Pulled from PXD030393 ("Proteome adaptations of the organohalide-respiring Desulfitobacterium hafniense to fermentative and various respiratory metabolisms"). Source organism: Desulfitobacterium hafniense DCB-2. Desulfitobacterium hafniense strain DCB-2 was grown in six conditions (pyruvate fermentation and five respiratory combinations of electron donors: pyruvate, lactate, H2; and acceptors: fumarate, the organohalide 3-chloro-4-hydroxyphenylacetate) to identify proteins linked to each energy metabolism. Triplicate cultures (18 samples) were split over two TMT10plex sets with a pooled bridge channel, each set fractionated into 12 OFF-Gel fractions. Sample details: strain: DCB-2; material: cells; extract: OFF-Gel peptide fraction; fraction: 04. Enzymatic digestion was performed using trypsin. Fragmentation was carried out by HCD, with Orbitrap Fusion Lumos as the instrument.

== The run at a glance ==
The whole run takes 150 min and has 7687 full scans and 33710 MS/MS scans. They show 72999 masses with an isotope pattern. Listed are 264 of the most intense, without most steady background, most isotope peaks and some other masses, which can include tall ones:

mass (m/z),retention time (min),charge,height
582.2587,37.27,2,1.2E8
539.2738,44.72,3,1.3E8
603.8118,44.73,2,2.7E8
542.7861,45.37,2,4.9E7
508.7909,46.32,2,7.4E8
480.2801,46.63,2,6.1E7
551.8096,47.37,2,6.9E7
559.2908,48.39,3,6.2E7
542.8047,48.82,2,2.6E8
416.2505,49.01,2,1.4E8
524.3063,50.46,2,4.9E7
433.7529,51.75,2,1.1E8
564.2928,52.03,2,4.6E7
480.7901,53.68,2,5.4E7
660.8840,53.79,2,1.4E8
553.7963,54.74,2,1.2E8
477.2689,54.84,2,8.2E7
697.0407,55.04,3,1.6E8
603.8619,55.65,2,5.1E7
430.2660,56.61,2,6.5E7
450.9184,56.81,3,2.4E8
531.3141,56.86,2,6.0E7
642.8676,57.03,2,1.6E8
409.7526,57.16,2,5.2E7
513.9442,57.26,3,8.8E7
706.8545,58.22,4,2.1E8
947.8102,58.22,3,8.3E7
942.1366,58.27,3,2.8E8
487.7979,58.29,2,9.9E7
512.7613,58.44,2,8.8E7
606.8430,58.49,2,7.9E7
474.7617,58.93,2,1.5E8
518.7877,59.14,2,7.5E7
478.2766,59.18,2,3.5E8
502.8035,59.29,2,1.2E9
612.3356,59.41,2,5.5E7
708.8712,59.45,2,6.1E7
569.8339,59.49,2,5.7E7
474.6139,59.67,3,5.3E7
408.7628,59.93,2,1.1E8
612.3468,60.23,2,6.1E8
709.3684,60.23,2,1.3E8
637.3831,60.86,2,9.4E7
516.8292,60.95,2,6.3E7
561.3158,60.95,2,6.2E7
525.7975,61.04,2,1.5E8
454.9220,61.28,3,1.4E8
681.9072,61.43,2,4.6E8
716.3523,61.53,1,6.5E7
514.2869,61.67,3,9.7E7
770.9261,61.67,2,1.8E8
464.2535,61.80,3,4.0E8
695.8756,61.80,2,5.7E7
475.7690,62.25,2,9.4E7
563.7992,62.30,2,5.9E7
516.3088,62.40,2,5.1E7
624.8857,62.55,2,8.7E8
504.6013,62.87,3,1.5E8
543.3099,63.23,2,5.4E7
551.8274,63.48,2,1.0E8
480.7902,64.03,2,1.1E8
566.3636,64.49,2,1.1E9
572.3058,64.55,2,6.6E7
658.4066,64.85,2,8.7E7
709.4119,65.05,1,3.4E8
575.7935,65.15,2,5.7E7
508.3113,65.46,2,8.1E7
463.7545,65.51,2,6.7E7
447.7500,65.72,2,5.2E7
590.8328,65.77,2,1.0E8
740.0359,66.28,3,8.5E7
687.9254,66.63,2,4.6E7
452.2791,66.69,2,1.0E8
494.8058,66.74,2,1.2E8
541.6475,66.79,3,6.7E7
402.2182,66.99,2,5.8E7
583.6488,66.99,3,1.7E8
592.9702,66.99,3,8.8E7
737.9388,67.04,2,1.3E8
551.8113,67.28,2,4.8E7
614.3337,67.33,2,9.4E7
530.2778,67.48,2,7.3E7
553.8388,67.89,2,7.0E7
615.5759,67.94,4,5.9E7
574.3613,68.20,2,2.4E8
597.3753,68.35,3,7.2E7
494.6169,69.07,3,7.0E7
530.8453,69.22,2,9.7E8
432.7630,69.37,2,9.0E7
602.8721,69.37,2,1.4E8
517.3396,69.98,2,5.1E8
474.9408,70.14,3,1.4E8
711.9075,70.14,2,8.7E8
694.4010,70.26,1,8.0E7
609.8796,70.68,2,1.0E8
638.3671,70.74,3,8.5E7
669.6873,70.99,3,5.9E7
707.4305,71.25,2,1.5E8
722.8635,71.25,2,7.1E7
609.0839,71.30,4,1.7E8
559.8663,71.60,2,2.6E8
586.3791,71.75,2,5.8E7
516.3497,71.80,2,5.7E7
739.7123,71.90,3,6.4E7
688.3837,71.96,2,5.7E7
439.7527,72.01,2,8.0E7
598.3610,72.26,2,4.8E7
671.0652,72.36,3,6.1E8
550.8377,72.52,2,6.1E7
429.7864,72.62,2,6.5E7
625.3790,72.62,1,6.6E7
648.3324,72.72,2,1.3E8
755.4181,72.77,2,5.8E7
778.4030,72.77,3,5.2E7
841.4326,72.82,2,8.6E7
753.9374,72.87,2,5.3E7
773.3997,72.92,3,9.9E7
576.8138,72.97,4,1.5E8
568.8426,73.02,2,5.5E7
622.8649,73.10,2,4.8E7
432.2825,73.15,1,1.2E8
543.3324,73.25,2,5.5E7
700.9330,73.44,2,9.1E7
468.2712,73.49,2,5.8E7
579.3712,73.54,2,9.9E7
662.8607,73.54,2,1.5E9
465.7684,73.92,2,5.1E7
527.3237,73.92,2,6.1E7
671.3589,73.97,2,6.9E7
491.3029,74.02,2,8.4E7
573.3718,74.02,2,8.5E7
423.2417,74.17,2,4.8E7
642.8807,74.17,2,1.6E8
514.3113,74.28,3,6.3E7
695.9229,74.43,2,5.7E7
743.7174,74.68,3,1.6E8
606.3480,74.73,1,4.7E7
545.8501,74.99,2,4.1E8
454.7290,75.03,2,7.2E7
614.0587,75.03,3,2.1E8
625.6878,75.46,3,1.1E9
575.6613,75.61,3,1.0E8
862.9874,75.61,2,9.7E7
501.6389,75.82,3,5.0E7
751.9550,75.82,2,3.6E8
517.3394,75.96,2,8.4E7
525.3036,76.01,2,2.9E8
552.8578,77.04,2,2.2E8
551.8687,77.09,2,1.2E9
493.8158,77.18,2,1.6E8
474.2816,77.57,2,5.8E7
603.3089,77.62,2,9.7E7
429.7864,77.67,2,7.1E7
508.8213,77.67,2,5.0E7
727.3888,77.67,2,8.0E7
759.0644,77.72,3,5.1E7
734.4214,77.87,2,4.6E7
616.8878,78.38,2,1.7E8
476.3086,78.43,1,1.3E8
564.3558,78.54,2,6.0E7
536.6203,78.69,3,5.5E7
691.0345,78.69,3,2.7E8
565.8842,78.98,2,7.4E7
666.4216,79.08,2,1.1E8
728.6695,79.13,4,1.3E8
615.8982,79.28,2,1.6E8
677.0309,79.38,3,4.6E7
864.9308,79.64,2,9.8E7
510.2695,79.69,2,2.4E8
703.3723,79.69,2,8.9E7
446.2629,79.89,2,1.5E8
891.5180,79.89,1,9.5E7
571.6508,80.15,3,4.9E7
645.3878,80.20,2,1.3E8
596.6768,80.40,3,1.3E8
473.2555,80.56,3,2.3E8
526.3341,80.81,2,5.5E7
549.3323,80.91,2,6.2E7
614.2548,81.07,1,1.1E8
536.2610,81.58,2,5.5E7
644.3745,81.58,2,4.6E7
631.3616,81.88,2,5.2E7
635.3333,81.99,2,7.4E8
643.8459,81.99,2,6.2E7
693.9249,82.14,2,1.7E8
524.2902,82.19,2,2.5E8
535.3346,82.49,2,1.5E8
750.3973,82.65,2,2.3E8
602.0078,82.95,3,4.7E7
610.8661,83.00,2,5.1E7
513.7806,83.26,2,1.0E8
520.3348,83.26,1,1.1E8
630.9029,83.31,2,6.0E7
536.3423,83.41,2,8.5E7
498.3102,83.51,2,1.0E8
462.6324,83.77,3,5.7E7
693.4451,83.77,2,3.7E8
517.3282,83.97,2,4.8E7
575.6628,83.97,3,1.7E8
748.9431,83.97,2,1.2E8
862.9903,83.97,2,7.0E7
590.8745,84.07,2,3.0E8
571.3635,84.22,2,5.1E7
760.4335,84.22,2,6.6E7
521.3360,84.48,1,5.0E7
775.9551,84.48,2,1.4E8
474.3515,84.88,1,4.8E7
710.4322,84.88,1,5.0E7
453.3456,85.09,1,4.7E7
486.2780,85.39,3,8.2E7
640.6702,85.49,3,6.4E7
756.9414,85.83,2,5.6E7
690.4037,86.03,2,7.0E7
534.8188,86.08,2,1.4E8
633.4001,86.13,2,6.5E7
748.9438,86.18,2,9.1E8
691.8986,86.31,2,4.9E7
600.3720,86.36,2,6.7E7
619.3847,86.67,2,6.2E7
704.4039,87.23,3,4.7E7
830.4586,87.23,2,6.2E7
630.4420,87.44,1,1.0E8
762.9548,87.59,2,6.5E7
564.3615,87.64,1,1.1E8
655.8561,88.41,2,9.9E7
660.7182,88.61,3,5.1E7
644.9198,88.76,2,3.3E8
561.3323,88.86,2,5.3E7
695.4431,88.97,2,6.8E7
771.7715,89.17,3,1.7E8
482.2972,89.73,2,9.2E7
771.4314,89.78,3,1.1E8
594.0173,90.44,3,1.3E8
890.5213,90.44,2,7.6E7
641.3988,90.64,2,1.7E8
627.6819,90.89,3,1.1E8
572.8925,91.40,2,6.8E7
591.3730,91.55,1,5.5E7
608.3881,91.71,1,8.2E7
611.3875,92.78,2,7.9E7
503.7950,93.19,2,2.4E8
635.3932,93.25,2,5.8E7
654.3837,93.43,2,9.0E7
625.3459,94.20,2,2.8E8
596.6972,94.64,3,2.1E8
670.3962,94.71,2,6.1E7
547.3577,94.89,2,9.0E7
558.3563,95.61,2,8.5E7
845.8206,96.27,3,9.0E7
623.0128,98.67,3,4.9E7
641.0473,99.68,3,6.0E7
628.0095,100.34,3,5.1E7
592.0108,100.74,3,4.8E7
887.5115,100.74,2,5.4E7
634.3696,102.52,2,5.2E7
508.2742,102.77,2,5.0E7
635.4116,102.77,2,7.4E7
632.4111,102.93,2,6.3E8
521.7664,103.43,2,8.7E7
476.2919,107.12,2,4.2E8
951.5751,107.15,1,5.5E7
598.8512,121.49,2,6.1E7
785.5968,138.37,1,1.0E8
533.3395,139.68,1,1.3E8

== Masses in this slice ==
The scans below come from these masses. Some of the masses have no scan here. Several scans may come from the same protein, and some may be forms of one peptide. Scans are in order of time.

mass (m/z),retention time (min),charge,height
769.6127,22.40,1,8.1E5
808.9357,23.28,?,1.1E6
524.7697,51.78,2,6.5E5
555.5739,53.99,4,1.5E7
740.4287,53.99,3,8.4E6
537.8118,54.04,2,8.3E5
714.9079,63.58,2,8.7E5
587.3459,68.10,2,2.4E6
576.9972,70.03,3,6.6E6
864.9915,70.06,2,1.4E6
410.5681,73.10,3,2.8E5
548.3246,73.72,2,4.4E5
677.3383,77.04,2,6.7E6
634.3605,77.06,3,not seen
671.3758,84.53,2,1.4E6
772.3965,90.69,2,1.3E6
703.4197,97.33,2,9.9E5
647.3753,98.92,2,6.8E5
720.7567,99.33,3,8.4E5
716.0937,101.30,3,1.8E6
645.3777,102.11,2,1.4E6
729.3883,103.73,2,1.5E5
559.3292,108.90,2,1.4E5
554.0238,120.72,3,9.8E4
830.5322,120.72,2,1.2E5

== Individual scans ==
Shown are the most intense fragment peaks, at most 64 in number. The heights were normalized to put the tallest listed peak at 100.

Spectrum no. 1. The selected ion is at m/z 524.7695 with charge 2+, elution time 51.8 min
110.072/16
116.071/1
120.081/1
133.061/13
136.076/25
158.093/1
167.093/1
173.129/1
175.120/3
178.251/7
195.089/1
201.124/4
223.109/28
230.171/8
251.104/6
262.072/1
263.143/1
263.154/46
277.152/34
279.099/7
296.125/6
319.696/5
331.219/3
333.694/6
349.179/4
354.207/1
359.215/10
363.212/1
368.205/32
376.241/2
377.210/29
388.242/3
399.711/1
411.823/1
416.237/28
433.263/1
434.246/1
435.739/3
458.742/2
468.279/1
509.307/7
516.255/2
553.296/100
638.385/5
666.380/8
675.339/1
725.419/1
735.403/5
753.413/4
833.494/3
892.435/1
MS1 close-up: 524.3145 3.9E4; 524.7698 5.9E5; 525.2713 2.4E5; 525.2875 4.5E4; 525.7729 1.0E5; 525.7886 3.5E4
Labelled peaks: 110.072 immonium H; 133.061 y1; 136.076 immonium Y; 167.093 internal GH-CO; 173.129 internal IS-CO; 195.089 internal GH; 201.124 internal IS; 223.109 internal SY-CO; 230.171 cleaved tag; 251.104 internal SY; 279.099 y2-NH3; 296.125 y2; 331.219 a1; 333.694 b4(2+); 359.215 b1; 368.205 b5-H2O(2+); 377.210 b5(2+); 388.242 a2; 416.237 b2; 458.742 b6(2+); 516.255 p-NH3(2+); 553.296 b3; 638.385 a4; 666.380 b4; 725.419 a5; 735.403 b5-H2O; 753.413 b5
Possible sequences:
1. [+229.1629]-EGHISYN (prob. 0.98)

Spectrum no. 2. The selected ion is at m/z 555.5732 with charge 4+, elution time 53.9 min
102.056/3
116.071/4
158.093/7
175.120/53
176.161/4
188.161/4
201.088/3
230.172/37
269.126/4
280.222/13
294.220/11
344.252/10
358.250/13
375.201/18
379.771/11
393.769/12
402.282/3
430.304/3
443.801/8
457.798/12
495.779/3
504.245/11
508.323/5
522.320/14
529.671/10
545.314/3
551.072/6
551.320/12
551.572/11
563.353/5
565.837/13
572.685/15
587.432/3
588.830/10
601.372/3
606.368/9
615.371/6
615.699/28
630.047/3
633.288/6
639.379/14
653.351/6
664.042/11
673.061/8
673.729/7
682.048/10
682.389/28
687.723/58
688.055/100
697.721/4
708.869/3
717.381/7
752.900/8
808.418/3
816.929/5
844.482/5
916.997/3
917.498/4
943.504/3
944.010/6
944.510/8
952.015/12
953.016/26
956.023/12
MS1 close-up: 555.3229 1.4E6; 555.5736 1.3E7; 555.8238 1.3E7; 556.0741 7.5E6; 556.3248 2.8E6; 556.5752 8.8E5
Labelled peaks: 102.056 immonium E; 158.093 y1-NH3; 175.120 y1; 201.088 internal EA; 230.172 cleaved tag; 294.220 b1(2+); 358.250 b2(2+); 375.201 y3; 393.769 b3(2+); 457.798 b4(2+); 495.779 y6(2+); 504.245 y4; 522.320 b5(2+); 529.671 b8(3+); 545.314 y7(2+); 551.072 p-H2O(4+); 551.320 p-NH3(4+); 551.572 p-NH3(4+) iso1; 565.837 b6(2+); 572.685 b9(3+); 587.432 b1; 588.830 y8(2+); 606.368 b7-H2O(2+); 615.371 b7(2+); 615.699 b10(3+); 633.288 y5; 639.379 b11(3+); 653.351 y9(2+); 682.389 b12(3+); 708.869 y10-NH3(2+); 717.381 y10(2+); 752.900 y11(2+); 808.418 y12-NH3(2+); 816.929 y12(2+)
Possible sequences:
1. [+229.1629]-K[+229.1629]QAQESVK[+229.1629]EEAER (prob. 0.99)

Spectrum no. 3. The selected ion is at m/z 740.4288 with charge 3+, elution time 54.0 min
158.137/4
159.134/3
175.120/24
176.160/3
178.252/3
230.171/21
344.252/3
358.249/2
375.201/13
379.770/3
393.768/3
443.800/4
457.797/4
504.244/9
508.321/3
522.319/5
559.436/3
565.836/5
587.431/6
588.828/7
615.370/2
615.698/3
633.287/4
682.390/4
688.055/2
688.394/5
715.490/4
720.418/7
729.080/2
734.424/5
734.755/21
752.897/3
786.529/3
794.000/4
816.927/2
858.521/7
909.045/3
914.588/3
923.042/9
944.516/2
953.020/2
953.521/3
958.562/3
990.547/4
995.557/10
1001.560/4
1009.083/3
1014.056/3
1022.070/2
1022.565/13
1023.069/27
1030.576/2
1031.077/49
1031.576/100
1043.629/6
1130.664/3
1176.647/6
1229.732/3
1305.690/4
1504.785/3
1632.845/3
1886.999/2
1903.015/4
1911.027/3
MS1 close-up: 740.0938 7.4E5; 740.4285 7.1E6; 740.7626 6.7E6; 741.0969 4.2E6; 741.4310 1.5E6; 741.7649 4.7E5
Same neutral mass as scan 2, in a different charge state and at about the same time. The peaks in common include scan 2's b7(2+), y1, y3, y4, y5, y8(2+), y11(2+) and y12(2+).
Labelled peaks: 175.120 y1; 230.171 cleaved tag; 358.249 b2(2+); 375.201 y3; 393.768 b3(2+); 457.797 b4(2+); 504.244 y4; 522.319 b5(2+); 559.436 a1; 565.836 b6(2+); 587.431 b1; 588.828 y8(2+); 615.370 b7(2+); 633.287 y5; 715.490 b2; 734.424 p-H2O(3+); 734.755 p-NH3(3+); 752.897 y11(2+); 786.529 b3; 794.000 b8(2+); 816.927 y12(2+); 858.521 b9(2+); 914.588 b4; 923.042 b10(2+); 958.562 b11(2+); 990.547 y6; 1043.629 b5; 1130.664 b6; 1176.647 y8; 1229.732 b7; 1305.690 y9; 1504.785 y11; 1632.845 y12
Possible sequences:
1. [+229.1629]-K[+229.1629]QAQESVK[+229.1629]EEAER (prob. 0.99)

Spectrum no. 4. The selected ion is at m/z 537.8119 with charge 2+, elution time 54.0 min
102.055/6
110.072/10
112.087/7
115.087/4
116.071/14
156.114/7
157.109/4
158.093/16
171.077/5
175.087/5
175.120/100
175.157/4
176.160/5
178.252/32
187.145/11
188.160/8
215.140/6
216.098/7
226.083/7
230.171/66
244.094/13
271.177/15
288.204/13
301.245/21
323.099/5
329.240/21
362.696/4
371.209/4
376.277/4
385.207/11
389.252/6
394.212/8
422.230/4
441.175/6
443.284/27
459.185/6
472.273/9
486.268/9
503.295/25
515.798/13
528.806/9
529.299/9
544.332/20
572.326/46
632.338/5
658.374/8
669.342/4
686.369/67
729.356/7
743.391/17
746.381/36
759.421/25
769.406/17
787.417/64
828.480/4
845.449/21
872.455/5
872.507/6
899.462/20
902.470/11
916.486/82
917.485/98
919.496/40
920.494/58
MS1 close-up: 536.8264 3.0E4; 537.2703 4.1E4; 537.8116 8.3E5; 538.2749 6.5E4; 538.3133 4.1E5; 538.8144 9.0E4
Labelled peaks: 102.055 immonium E; 112.087 immonium R-NH3; 157.109 y1-H2O; 158.093 y1-NH3; 175.120 y1; 187.145 internal TI-CO; 215.140 internal TI; 216.098 internal NT; 226.083 internal NE-H2O; 230.171 cleaved tag; 244.094 internal NE; 271.177 y2-NH3; 288.204 y2; 301.245 a1; 329.240 b1; 389.252 y3; 443.284 b2; 459.185 internal NENT; 486.268 y4-NH3; 503.295 y4; 528.806 p-H2O(2+); 529.299 p-NH3(2+); 544.332 a3; 572.326 b3; 632.338 y5; 658.374 a4; 669.342 b4-NH3; 686.369 b4; 729.356 y6-NH3; 746.381 y6; 759.421 a5; 769.406 b5-H2O; 787.417 b5
Possible sequences:
1. [+229.1629]-VNENTIR (prob. 0.99)

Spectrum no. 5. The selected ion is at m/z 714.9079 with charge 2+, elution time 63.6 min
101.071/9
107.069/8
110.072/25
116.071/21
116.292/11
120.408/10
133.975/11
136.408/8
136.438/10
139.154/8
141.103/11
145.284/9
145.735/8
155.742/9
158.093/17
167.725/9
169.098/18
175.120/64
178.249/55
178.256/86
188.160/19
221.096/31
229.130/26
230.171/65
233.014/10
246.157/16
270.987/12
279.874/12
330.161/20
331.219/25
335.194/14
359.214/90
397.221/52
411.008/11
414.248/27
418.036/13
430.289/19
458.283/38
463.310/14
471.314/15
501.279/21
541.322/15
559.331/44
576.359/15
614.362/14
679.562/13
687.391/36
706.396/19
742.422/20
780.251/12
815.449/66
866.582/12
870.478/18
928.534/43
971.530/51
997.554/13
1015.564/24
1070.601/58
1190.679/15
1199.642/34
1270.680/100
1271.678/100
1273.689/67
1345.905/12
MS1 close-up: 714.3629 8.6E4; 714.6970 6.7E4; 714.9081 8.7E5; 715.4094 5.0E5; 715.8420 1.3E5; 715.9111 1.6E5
Labelled peaks: 101.071 immonium Q; 141.103 internal PA-CO; 158.093 y1-NH3; 169.098 internal PA; 175.120 y1; 229.130 y2-NH3; 230.171 cleaved tag; 246.157 y2; 331.219 a1; 359.214 b1; 397.221 y4-NH3; 414.248 y4; 430.289 a2; 458.283 b2; 501.279 y5; 541.322 b3-H2O; 559.331 b3; 614.362 y6; 687.391 b4; 706.396 p-NH3(2+); 742.422 y7; 815.449 b5; 870.478 y8; 928.534 b6; 971.530 y9; 997.554 b7-H2O; 1015.564 b7; 1070.601 y10
Possible sequences:
1. [+229.1629]-EVTQQLSPAAR (prob. 0.99)

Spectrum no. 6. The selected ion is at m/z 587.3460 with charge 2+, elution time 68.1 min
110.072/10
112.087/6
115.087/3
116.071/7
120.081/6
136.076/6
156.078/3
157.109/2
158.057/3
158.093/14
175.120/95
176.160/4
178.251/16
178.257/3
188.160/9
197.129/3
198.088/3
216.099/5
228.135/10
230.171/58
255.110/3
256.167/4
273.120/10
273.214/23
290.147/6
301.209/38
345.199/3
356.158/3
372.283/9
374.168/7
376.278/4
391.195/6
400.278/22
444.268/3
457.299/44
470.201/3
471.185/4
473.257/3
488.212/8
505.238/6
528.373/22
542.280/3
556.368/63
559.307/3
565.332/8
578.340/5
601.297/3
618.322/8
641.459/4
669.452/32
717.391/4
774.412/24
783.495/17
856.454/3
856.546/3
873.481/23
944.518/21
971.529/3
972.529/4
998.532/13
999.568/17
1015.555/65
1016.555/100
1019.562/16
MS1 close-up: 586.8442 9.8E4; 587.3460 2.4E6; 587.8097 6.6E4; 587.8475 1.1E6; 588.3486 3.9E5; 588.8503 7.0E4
Labelled peaks: 112.087 immonium R-NH3; 157.109 y1-H2O; 158.093 y1-NH3; 175.120 y1; 198.088 internal NT-H2O; 216.099 internal NT; 228.135 internal LN; 230.171 cleaved tag; 256.167 internal VGV; 273.120 y2-NH3; 273.214 a1; 290.147 y2; 301.209 b1; 372.283 a2; 374.168 y3-NH3; 391.195 y3; 400.278 b2; 457.299 b3; 488.212 y4-NH3; 505.238 y4; 528.373 a4; 556.368 b4; 578.340 p-H2O(2+); 601.297 y5-NH3; 618.322 y5; 641.459 a5; 669.452 b5; 717.391 y6; 774.412 y7; 783.495 b6; 856.454 y8-NH3; 873.481 y8; 999.568 b8
Possible sequences:
1. [+229.1629]-AVGVLNTDR (prob. 0.99)

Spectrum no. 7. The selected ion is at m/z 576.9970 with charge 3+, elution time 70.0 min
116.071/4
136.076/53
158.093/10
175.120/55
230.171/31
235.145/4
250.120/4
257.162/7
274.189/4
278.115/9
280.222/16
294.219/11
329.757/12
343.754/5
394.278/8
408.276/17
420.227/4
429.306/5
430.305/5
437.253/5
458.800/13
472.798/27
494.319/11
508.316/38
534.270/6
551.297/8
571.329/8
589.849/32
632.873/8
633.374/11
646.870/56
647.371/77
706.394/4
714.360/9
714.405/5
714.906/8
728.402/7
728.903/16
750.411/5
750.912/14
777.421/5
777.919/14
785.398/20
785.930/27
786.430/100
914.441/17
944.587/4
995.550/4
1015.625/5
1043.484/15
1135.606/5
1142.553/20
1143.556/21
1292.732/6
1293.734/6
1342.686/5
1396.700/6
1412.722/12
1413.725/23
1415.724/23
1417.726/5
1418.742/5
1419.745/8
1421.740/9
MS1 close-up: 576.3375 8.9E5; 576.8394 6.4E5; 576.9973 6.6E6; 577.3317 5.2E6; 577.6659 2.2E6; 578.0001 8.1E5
Labelled peaks: 136.076 immonium Y; 158.093 y1-NH3; 175.120 y1; 230.171 cleaved tag; 250.120 internal YN-CO; 257.162 y2-NH3; 274.189 y2; 278.115 internal YN; 294.219 b1(2+); 343.754 b2(2+); 408.276 b3(2+); 420.227 y3-NH3; 437.253 y3; 472.798 b4(2+); 508.316 b5(2+); 534.270 y4-NH3; 551.297 y4; 589.849 b6(2+); 646.870 b7(2+); 647.371 b7(2+) iso1; 714.360 y5; 728.402 b8(2+); 785.398 y6; 914.441 y7; 944.587 b4; 1015.625 b5; 1043.484 y8; 1142.553 y9; 1143.556 y9 iso1; 1292.732 b7; 1293.734 b7 iso1
Possible sequences:
1. [+229.1629]-K[+229.1629]VEEAYNYVR (prob. 0.99)

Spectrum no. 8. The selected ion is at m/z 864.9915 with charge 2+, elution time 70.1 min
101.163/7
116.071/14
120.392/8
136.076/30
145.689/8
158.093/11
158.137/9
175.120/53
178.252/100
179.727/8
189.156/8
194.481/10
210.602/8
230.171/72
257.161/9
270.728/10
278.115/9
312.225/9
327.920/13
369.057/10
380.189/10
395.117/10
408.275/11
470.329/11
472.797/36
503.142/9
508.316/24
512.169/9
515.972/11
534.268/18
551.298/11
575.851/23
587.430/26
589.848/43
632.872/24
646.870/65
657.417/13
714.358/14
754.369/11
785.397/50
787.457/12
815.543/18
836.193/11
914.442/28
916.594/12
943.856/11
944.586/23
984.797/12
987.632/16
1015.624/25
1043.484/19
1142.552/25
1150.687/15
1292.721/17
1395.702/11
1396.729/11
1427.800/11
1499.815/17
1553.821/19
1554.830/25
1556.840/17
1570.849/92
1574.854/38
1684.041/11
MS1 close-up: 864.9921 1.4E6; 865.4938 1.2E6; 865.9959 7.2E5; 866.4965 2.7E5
The same neutral mass as scan 7, in a different charge state and at about the same time. Shared peaks include scan 7's b7(2+), y1, y4, y5, y6, y7, y8 and y9.
Labelled peaks: 136.076 immonium Y; 158.093 y1-NH3; 175.120 y1; 230.171 cleaved tag; 257.161 y2-NH3; 278.115 internal YN; 508.316 b5(2+); 534.268 y4-NH3; 551.298 y4; 587.430 b1; 589.848 b6(2+); 646.870 b7(2+); 714.358 y5; 785.397 y6; 815.543 b3; 914.442 y7; 916.594 a4; 944.586 b4; 987.632 a5; 1015.624 b5; 1043.484 y8; 1142.552 y9; 1292.721 b7
Possible sequences:
1. [+229.1629]-K[+229.1629]VEEAYNYVR (prob. 0.99)

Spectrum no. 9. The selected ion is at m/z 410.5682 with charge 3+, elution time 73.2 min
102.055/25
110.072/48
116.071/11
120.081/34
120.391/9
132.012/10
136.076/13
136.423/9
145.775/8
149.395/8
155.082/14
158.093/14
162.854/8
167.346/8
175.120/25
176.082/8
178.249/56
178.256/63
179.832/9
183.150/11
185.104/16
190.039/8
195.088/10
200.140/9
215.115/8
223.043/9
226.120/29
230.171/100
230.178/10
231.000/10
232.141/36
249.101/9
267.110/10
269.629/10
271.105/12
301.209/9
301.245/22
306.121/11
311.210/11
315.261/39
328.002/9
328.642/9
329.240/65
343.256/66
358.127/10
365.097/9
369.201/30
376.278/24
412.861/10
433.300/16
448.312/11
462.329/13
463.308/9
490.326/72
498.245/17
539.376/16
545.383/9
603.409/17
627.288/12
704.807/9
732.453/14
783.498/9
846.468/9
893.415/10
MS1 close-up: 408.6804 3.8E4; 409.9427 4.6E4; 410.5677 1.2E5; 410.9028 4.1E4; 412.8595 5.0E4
Labelled peaks: 102.055 immonium E; 110.072 immonium H; 120.081 immonium F; 158.093 y1-NH3; 175.120 y1; 185.104 y3(2+); 215.115 y2-NH3; 230.171 cleaved tag; 232.141 y2; 315.261 a1; 343.256 b1; 369.201 y3; 462.329 a2; 490.326 b2; 498.245 y4; 603.409 b3; 627.288 y5; 732.453 b4
Possible sequences:
1. [+229.1629]-LFLEEHGR (prob. 0.99)

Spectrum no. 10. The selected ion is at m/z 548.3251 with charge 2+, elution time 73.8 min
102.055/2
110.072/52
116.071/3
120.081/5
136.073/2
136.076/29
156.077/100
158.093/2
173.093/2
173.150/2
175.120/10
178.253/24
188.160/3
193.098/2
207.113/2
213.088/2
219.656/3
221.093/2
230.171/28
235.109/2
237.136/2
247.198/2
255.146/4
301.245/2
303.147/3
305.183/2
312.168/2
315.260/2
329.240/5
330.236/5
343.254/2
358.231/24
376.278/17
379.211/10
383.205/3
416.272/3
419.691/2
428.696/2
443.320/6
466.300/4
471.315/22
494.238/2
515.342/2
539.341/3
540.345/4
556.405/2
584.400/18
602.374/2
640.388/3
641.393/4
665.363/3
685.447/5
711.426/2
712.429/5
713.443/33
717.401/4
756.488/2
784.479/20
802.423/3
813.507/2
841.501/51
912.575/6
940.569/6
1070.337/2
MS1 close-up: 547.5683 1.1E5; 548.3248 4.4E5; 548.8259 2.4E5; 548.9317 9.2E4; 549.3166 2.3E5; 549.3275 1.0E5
Labelled peaks: 102.055 immonium E; 110.072 immonium H; 156.077 y1; 230.171 cleaved tag; 237.136 y2-H2O; 255.146 y2; 312.168 y3; 330.236 a1; 358.231 b1; 383.205 y4; 443.320 a2; 471.315 b2; 494.238 y5-H2O; 556.405 a3; 584.400 b3; 685.447 a4; 713.443 b4; 756.488 a5; 784.479 b5; 813.507 a6; 841.501 b6; 912.575 a7; 940.569 b7
Possible sequences:
1. [+229.1629]-QLLEAGVH (prob. 0.99)

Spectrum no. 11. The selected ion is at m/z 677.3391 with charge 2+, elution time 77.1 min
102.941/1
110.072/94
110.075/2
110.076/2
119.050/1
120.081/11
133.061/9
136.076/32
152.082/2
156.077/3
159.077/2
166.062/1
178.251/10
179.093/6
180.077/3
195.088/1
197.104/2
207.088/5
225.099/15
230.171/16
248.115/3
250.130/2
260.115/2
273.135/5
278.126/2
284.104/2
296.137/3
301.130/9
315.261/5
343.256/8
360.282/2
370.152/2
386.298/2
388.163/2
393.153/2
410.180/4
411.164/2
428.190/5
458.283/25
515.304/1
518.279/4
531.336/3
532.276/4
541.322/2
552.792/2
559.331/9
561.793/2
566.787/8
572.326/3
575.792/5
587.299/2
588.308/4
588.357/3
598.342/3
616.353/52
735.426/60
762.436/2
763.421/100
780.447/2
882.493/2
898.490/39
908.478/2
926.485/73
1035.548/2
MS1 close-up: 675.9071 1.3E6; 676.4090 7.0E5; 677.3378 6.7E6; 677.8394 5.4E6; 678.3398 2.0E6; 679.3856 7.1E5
Labelled peaks: 110.072 immonium H; 120.081 immonium F; 133.061 y1; 136.076 immonium Y; 159.077 internal TG; 197.104 internal HS-CO; 207.088 internal HS-H2O; 225.099 internal HS; 230.171 cleaved tag; 273.135 internal YH-CO; 278.126 internal HSA-H2O; 296.137 internal HSA; 301.130 internal YH; 315.261 a1; 343.256 b1; 370.152 internal YHS-H2O; 388.163 internal YHS; 410.180 y4-H2O; 411.164 y4-NH3; 428.190 y4; 458.283 b2; 531.336 a3; 532.276 b7(2+); 541.322 b3-H2O; 559.331 b3; 566.787 b8-H2O(2+); 575.792 b8(2+); 588.357 a4; 598.342 b4-H2O; 616.353 b4; 735.426 a5; 763.421 b5; 898.490 a6; 908.478 b6-H2O; 926.485 b6
Possible sequences:
1. [+229.1629]-LDTGFYHSAN (prob. 0.99)

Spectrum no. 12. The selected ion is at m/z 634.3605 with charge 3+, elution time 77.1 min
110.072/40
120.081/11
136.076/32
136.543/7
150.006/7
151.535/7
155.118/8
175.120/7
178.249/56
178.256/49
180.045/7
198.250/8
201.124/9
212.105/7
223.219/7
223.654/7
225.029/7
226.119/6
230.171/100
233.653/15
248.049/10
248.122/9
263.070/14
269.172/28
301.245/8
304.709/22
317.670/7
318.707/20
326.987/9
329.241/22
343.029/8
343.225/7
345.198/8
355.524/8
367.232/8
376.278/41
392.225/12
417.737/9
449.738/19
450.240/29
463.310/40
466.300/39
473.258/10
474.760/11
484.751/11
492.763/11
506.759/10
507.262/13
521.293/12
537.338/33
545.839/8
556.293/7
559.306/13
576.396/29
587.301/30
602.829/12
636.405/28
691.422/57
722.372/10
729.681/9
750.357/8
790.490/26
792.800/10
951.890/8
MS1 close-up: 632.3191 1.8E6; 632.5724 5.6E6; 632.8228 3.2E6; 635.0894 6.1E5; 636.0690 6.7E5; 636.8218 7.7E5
Labelled peaks: 110.072 immonium H; 201.124 internal LS; 230.171 cleaved tag; 233.653 b2(2+); 263.070 internal M[+15.9949]D; 269.172 b3(2+); 301.245 a1; 318.707 b4(2+); 329.241 b1; 376.278 y1; 392.225 b5(2+); 449.738 b6(2+); 463.310 y2; 466.300 b2; 506.759 b7(2+); 537.338 b3; 556.293 b8(2+); 576.396 y3; 636.405 b4; 691.422 y4; 790.490 y5
Possible sequences:
1. [+229.1629]-VHAVM[+15.9949]DNVVDLSK[+229.1629] (prob. 0.99)

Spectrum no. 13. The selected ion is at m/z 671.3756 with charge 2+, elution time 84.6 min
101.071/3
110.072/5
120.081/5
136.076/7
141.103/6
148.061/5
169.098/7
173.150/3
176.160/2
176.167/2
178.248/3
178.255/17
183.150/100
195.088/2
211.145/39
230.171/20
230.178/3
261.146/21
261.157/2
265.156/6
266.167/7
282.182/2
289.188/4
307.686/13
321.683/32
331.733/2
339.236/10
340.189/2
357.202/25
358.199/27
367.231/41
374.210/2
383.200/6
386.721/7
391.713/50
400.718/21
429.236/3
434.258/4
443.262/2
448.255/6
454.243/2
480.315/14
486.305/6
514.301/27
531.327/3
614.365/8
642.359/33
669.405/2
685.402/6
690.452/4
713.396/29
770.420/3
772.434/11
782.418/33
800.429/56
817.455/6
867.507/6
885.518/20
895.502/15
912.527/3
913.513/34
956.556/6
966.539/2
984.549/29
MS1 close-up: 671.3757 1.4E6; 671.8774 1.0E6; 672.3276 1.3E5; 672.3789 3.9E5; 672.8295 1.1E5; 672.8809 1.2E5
Labelled peaks: 101.071 immonium Q; 110.072 immonium H; 120.081 immonium F; 141.103 internal AP-CO; 148.061 y1; 169.098 internal AP; 183.150 internal PI-CO; 211.145 internal PI; 230.171 cleaved tag; 261.146 y2; 282.182 internal LAP; 339.236 a1; 340.189 y3-H2O; 358.199 y3; 367.231 b1; 391.713 b5-H2O(2+); 400.718 b5(2+); 429.236 y4; 448.255 b6-H2O(2+); 486.305 a2; 514.301 b2; 614.365 a3; 642.359 b3; 685.402 a4; 713.396 b4; 772.434 a5; 782.418 b5-H2O; 800.429 b5; 885.518 a6; 895.502 b6-H2O; 913.513 b6; 956.556 a7; 966.539 b7-H2O; 984.549 b7
Possible sequences:
1. [+229.1629]-HFQASLAPIE (prob. 0.99)

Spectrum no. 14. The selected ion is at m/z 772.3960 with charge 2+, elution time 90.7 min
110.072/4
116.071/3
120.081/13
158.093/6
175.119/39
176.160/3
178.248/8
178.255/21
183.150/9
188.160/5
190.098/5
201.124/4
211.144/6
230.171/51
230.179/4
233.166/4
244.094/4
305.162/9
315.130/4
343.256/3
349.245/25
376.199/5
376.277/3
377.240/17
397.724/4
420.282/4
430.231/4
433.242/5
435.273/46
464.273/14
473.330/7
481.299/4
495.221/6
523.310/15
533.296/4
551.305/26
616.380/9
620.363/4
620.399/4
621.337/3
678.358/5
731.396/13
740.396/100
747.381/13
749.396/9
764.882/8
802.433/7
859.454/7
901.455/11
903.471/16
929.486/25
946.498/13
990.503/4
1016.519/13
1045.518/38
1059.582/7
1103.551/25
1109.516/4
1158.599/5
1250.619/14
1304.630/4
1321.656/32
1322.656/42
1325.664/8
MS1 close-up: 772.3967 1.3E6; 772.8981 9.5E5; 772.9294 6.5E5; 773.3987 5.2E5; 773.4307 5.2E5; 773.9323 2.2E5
Labelled peaks: 120.081 immonium F; 158.093 y1-NH3; 175.119 y1; 230.171 cleaved tag; 244.094 internal GAD; 305.162 y2-NH3; 315.130 internal AGAD; 349.245 a1; 377.240 b1; 435.273 y3; 464.273 b2; 523.310 a3; 533.296 b3-H2O; 551.305 b3; 621.337 y5; 678.358 y6; 731.396 b5-CH4SO; 740.396 p-CH4SO(2+); 749.396 y7; 802.433 b6-CH4SO; 859.454 b7-CH4SO; 929.486 y9-CH4SO; 1016.519 y10-CH4SO; 1045.518 b9-CH4SO; 1103.551 y11-CH4SO; 1109.516 b9; 1158.599 b10-CH4SO
Possible sequences:
1. [+229.1629]-FSSPM[+15.9949]AGADLFR (prob. 0.99)

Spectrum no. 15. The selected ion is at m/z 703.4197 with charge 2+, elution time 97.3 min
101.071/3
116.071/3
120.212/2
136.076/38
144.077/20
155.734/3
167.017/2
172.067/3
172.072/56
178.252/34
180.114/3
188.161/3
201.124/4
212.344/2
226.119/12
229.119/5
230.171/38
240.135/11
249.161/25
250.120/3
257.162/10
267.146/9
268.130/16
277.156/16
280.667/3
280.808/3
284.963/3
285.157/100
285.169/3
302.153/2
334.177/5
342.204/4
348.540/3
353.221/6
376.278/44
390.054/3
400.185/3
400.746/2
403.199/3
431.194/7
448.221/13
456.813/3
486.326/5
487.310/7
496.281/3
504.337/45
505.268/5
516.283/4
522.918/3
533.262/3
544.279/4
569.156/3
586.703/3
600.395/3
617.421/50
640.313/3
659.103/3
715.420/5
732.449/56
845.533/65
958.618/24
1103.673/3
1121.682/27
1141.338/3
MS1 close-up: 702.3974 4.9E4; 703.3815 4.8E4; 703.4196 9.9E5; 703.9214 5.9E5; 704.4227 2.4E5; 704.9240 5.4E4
Labelled peaks: 101.071 immonium Q; 136.076 immonium Y; 144.077 a2; 172.072 b2; 201.124 internal ID-CO; 229.119 internal ID; 230.171 cleaved tag; 249.161 internal IY-CO; 257.162 a3; 267.146 b3-H2O; 268.130 b3-NH3; 277.156 internal IY; 285.157 b3; 334.177 internal GIY; 342.204 internal IID; 376.278 y1; 431.194 b4-NH3; 448.221 b4; 486.326 y2-H2O; 487.310 y2-NH3; 504.337 y2; 505.268 internal YIID; 544.279 b5-NH3; 600.395 y3-NH3; 617.421 y3; 715.420 y4-NH3; 732.449 y4; 845.533 y5; 958.618 y6; 1103.673 y7-H2O; 1121.682 y7
Possible sequences:
1. NGIYIIDLQK[+229.1629] (prob. 0.99)

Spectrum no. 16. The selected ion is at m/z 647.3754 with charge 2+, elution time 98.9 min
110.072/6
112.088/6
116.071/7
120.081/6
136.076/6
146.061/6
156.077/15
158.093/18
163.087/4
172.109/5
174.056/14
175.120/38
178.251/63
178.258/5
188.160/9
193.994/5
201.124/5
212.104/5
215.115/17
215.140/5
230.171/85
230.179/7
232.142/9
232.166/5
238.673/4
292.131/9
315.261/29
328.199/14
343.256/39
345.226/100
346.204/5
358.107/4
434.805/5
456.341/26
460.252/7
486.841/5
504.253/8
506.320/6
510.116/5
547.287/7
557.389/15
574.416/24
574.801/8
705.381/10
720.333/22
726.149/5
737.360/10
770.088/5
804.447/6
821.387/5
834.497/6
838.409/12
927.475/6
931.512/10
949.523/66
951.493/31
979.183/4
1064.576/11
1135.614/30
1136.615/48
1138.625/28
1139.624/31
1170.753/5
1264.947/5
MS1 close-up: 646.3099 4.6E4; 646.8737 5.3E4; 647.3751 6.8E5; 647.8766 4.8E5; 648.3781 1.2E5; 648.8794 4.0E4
Labelled peaks: 112.088 immonium R-NH3; 158.093 y1-NH3; 175.120 y1; 215.115 y2-NH3; 215.140 internal LT; 230.171 cleaved tag; 232.142 y2; 292.131 internal TW[+3.9949]; 315.261 a1; 328.199 y3-NH3; 343.256 b1; 345.226 y3; 456.341 b2; 460.252 y4; 547.287 y5; 557.389 b3; 720.333 y6-NH3; 737.360 y6; 821.387 y7-NH3; 834.497 b5; 838.409 y7; 931.512 b6-H2O; 949.523 b6; 951.493 y8
Possible sequences:
1. [+229.1629]-ILTW[+3.9949]SDLGR (prob. 0.90)

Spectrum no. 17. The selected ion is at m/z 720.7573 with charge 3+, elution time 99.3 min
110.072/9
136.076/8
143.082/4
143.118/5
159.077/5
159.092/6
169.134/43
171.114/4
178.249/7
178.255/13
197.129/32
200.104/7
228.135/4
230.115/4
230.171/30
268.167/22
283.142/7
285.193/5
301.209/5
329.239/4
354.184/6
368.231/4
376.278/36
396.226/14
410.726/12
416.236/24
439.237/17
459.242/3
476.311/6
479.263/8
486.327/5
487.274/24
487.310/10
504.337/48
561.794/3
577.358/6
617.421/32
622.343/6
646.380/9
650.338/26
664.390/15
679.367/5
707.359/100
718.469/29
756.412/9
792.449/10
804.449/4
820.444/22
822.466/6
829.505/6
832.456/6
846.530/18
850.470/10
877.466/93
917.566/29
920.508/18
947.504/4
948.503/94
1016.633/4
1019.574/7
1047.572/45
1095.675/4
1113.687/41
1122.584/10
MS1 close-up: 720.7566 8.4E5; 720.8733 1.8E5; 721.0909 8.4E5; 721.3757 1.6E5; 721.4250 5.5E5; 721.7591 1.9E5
Labelled peaks: 136.076 immonium Y; 143.118 internal GL-CO; 169.134 internal VP-CO; 171.114 internal GL; 197.129 internal VP; 200.104 internal AQ; 228.135 internal GLG; 230.115 internal QT; 230.171 cleaved tag; 268.167 internal AVP; 301.209 b1; 376.278 y1; 396.226 internal PVAQ; 416.236 b2; 486.327 y2-H2O; 487.274 b3; 487.310 y2-NH3; 504.337 y2; 617.421 y3; 622.343 a4; 650.338 b4; 679.367 a5; 707.359 b5; 718.469 y4; 792.449 a6; 820.444 b6; 829.505 y5-NH3; 846.530 y5; 877.466 b7; 917.566 y6; 920.508 a8; 948.503 b8; 1016.633 y7; 1019.574 a9; 1047.572 b9; 1095.675 y8-H2O; 1113.687 y8
Possible sequences:
1. [+229.1629]-ADAYGLGAVPVAQTLQK[+229.1629] (prob. 0.99)

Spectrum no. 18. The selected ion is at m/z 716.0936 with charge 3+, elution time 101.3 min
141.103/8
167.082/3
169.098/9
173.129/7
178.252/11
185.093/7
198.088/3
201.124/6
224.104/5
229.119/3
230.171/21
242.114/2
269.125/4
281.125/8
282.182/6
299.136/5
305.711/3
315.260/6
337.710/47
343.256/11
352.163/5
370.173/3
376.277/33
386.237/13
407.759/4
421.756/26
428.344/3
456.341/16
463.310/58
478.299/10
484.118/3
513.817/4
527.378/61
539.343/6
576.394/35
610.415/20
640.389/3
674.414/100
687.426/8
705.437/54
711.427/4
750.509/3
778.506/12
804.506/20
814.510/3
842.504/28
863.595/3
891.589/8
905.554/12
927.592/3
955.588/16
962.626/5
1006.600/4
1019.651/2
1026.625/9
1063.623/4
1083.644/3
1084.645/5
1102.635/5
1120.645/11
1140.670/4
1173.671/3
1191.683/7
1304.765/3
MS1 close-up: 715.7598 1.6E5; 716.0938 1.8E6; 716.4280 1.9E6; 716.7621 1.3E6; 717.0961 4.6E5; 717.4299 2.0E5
Labelled peaks: 141.103 internal PA-CO; 169.098 internal PA; 173.129 internal TV-CO; 201.124 internal TV; 229.119 internal VE; 230.171 cleaved tag; 282.182 internal PAL; 315.260 a1; 343.256 b1; 376.277 y1; 428.344 a2; 456.341 b2; 463.310 y2; 527.378 b3; 576.394 y3; 610.415 b4-CH4SO; 674.414 b4; 687.426 y4-H2O; 705.437 y4; 778.506 b6-CH4SO; 804.506 y5; 814.510 a6; 842.504 b6; 891.589 b7-CH4SO; 905.554 y6; 927.592 a7; 955.588 b7; 962.626 b8-CH4SO; 1006.600 y7; 1019.651 b9-CH4SO; 1026.625 b8; 1063.623 y8; 1083.644 b9; 1102.635 y9-H2O; 1120.645 y9; 1140.670 b10; 1173.671 y10-H2O; 1191.683 y10; 1304.765 y11
Possible sequences:
1. [+229.1629]-ILAM[+15.9949]PALAGGTTVELSK[+229.1629] (prob. 0.99)

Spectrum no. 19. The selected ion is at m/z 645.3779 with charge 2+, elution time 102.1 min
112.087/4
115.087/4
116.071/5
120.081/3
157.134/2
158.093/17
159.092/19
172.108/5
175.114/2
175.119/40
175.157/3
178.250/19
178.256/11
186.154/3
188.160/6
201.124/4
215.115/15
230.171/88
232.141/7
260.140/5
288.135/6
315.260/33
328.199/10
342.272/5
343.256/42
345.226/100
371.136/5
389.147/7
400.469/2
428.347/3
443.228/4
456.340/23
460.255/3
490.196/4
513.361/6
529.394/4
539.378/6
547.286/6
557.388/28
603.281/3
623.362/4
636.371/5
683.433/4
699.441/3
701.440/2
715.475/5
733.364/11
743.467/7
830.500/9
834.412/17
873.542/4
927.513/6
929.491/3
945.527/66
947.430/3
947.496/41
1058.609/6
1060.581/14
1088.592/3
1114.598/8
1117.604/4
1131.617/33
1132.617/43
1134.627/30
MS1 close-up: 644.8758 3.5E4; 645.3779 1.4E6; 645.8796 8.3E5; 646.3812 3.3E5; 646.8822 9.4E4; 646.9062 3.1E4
Compared with scan 16, this peptide measures about 4.00 Da lighter. The peaks in common include that scan's b1, b2, b3, y1, y2, y3, y4 and y5. Moved by the same mass: that scan's b5 to 830.500, b6 to 945.527, y6 to 733.364, y7 to 834.412, y8 to 947.496.
Labelled peaks: 112.087 immonium R-NH3; 158.093 y1-NH3; 159.092 immonium W; 175.119 y1; 215.115 y2-NH3; 230.171 cleaved tag; 232.141 y2; 260.140 internal TW-CO; 288.135 internal TW; 315.260 a1; 328.199 y3-NH3; 343.256 b1; 345.226 y3; 371.136 internal WSD-H2O; 389.147 internal WSD; 428.347 a2; 443.228 y4-NH3; 456.340 b2; 460.255 y4; 490.196 internal TWSD; 529.394 a3; 539.378 b3-H2O; 547.286 y5; 557.388 b3; 636.371 p-H2O(2+); 715.475 a4; 733.364 y6; 743.467 b4; 830.500 b5; 834.412 y7; 927.513 b6-H2O; 929.491 y8-H2O; 945.527 b6; 947.496 y8; 1058.609 b7
Possible sequences:
1. [+229.1629]-ILTWSDLGR (prob. 0.99)

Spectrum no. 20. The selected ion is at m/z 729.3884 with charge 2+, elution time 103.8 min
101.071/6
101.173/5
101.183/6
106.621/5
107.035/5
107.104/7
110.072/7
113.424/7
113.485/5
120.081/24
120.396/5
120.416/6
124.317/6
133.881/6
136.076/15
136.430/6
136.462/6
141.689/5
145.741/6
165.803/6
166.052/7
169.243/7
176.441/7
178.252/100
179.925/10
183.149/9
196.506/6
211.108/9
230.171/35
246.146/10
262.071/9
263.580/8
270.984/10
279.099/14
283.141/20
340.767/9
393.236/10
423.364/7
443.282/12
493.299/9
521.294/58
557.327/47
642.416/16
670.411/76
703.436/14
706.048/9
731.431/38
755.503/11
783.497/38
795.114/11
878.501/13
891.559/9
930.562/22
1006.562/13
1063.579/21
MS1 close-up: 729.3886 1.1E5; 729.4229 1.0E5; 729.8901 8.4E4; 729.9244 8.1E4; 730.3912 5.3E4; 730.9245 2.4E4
Labelled peaks: 101.071 immonium Q; 120.081 immonium F; 136.076 immonium Y; 230.171 cleaved tag; 279.099 y2-NH3; 393.236 b1; 493.299 a2; 521.294 b2; 703.436 a4; 731.431 b4; 878.501 b5; 1006.562 b7; 1063.579 b8
Possible sequences:
1. [+229.1629]-YQPIFAGGVNY (prob. 0.99)

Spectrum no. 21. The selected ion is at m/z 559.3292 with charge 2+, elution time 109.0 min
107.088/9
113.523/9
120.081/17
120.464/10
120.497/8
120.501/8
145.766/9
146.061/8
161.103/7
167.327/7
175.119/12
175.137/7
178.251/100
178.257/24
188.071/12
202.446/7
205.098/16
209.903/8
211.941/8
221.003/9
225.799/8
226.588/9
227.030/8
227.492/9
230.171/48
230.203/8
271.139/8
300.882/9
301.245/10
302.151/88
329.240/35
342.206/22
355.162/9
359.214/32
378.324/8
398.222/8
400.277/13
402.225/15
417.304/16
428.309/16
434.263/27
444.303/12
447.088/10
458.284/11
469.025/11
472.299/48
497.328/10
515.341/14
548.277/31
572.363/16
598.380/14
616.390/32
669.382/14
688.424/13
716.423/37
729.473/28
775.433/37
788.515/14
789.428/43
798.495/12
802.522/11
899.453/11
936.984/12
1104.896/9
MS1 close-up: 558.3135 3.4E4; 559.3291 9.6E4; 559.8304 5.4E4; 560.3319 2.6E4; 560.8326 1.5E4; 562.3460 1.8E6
Labelled peaks: 205.098 y1; 230.171 cleaved tag; 301.245 a1; 302.151 y2; 329.240 b1; 428.309 b2; 497.328 b3-H2O; 515.341 b3; 598.380 b4-H2O; 616.390 b4; 729.473 b5; 798.495 b6-H2O
Possible sequences:
1. [+229.1629]-VVSTLSPW (prob. 0.99)

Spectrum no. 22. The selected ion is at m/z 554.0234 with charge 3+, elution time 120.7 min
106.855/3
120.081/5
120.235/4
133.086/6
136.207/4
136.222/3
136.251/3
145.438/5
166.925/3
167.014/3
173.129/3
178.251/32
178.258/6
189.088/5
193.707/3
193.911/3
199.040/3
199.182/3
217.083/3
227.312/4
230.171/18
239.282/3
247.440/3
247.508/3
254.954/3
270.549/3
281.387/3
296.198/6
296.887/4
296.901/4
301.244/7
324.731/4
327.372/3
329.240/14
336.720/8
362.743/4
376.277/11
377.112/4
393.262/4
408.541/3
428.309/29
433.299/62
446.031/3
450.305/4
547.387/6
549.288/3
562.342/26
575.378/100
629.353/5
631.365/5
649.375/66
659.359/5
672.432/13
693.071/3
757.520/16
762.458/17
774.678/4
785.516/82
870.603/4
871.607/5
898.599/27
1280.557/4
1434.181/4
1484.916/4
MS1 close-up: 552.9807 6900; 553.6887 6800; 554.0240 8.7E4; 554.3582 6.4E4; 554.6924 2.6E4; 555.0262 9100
Labelled peaks: 120.081 immonium F; 189.088 internal SE-CO; 217.083 internal SE; 230.171 cleaved tag; 301.244 a1; 329.240 b1; 376.277 y1; 428.309 b2; 433.299 y2; 547.387 a3; 562.342 y3; 575.378 b3; 631.365 y4-H2O; 649.375 y4; 672.432 b4; 757.520 a5; 762.458 y5; 785.516 b5; 870.603 a6; 898.599 b6
Possible sequences:
1. [+229.1629]-VVFPLLLSEGK[+229.1629] (prob. 0.99)

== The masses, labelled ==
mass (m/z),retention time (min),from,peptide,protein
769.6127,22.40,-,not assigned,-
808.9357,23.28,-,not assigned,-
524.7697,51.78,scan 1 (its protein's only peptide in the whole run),[+229.1629]-EGHISYN,ade (rests on one peptide)
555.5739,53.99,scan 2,[+229.1629]-K[+229.1629]QAQESVK[+229.1629]EEAER,rpsB
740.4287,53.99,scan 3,[+229.1629]-K[+229.1629]QAQESVK[+229.1629]EEAER,rpsB
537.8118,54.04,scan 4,[+229.1629]-VNENTIR,Negative regulator of genetic competence (B8FTL9)
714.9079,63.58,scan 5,[+229.1629]-EVTQQLSPAAR,Alanine racemase (B8FZ85)
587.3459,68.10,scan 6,[+229.1629]-AVGVLNTDR,Phosphoribosylformylglycinamidine synthase (B8FNZ8)
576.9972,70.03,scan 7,[+229.1629]-K[+229.1629]VEEAYNYVR,rpsB
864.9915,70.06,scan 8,[+229.1629]-K[+229.1629]VEEAYNYVR,rpsB
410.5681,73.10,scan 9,[+229.1629]-LFLEEHGR,Negative regulator of genetic competence (B8FTL9)
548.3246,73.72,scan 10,[+229.1629]-QLLEAGVH,rpsB
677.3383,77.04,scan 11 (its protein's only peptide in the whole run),[+229.1629]-LDTGFYHSAN,Diguanylate cyclase (B8FQ24) (rests on one peptide)
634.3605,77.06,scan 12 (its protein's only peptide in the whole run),[+229.1629]-VHAVM[+15.9949]DNVVDLSK[+229.1629],Methyl-accepting chemotaxis sensory transducer (B8G0E6) (rests on one peptide)
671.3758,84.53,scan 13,[+229.1629]-HFQASLAPIE,tnaA
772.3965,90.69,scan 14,[+229.1629]-FSSPM[+15.9949]AGADLFR,Phosphoribosylformylglycinamidine synthase (B8FNZ8)
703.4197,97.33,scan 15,NGIYIIDLQK[+229.1629],rpsB
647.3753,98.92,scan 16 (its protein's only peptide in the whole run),[+229.1629]-ILTW[+3.9949]SDLGR,"DNA binding domain protein, excisionase family (B8FWR4) (rests on one peptide)"
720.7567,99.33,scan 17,[+229.1629]-ADAYGLGAVPVAQTLQK[+229.1629],Alanine racemase (B8FZ85)
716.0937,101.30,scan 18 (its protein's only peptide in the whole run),[+229.1629]-ILAM[+15.9949]PALAGGTTVELSK[+229.1629],NADH-quinone oxidoreductase subunit J (B8FRK1) (rests on one peptide)
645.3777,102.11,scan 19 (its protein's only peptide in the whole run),[+229.1629]-ILTWSDLGR,"DNA binding domain protein, excisionase family (B8FWR4) (rests on one peptide)"
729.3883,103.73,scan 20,[+229.1629]-YQPIFAGGVNY,Phosphoribosylformylglycinamidine synthase (B8FNZ8)
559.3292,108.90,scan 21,[+229.1629]-VVSTLSPW,Phosphoribosylformylglycinamidine synthase (B8FNZ8)
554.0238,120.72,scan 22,[+229.1629]-VVFPLLLSEGK[+229.1629],tnaA
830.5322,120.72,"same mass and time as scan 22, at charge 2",[+229.1629]-VVFPLLLSEGK[+229.1629],tnaA

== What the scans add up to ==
- Scans 2, 3, 7, 8, 10 and 15: 4 peptides of Small ribosomal subunit protein uS2 (rpsB, B8FRG5). These scans cover residues 8-15, 36-45, 49-58 and 74-86 of its 244 residues.
- Scans 4 and 9: 2 peptides of Negative regulator of genetic competence (Dhaf_4102, B8FTL9). These scans cover residues 6-12 and 169-176 of its 193 residues.
- Scans 5 and 17: 2 peptides of Alanine racemase (Dhaf_4842, B8FZ85). These scans cover residues 19-29 and 36-52 of its 394 residues.
- Scans 6, 14, 20 and 21: 4 peptides of Phosphoribosylformylglycinamidine synthase (Dhaf_1471, B8FNZ8). These scans cover residues 835-843, 918-929, 1168-1175 and 1271-1281 of its 1284 residues.
- Scans 13 and 22: 2 peptides of Tryptophanase (tnaA, Q24Q61). These scans cover residues 112-122 and 458-467 of its 467 residues.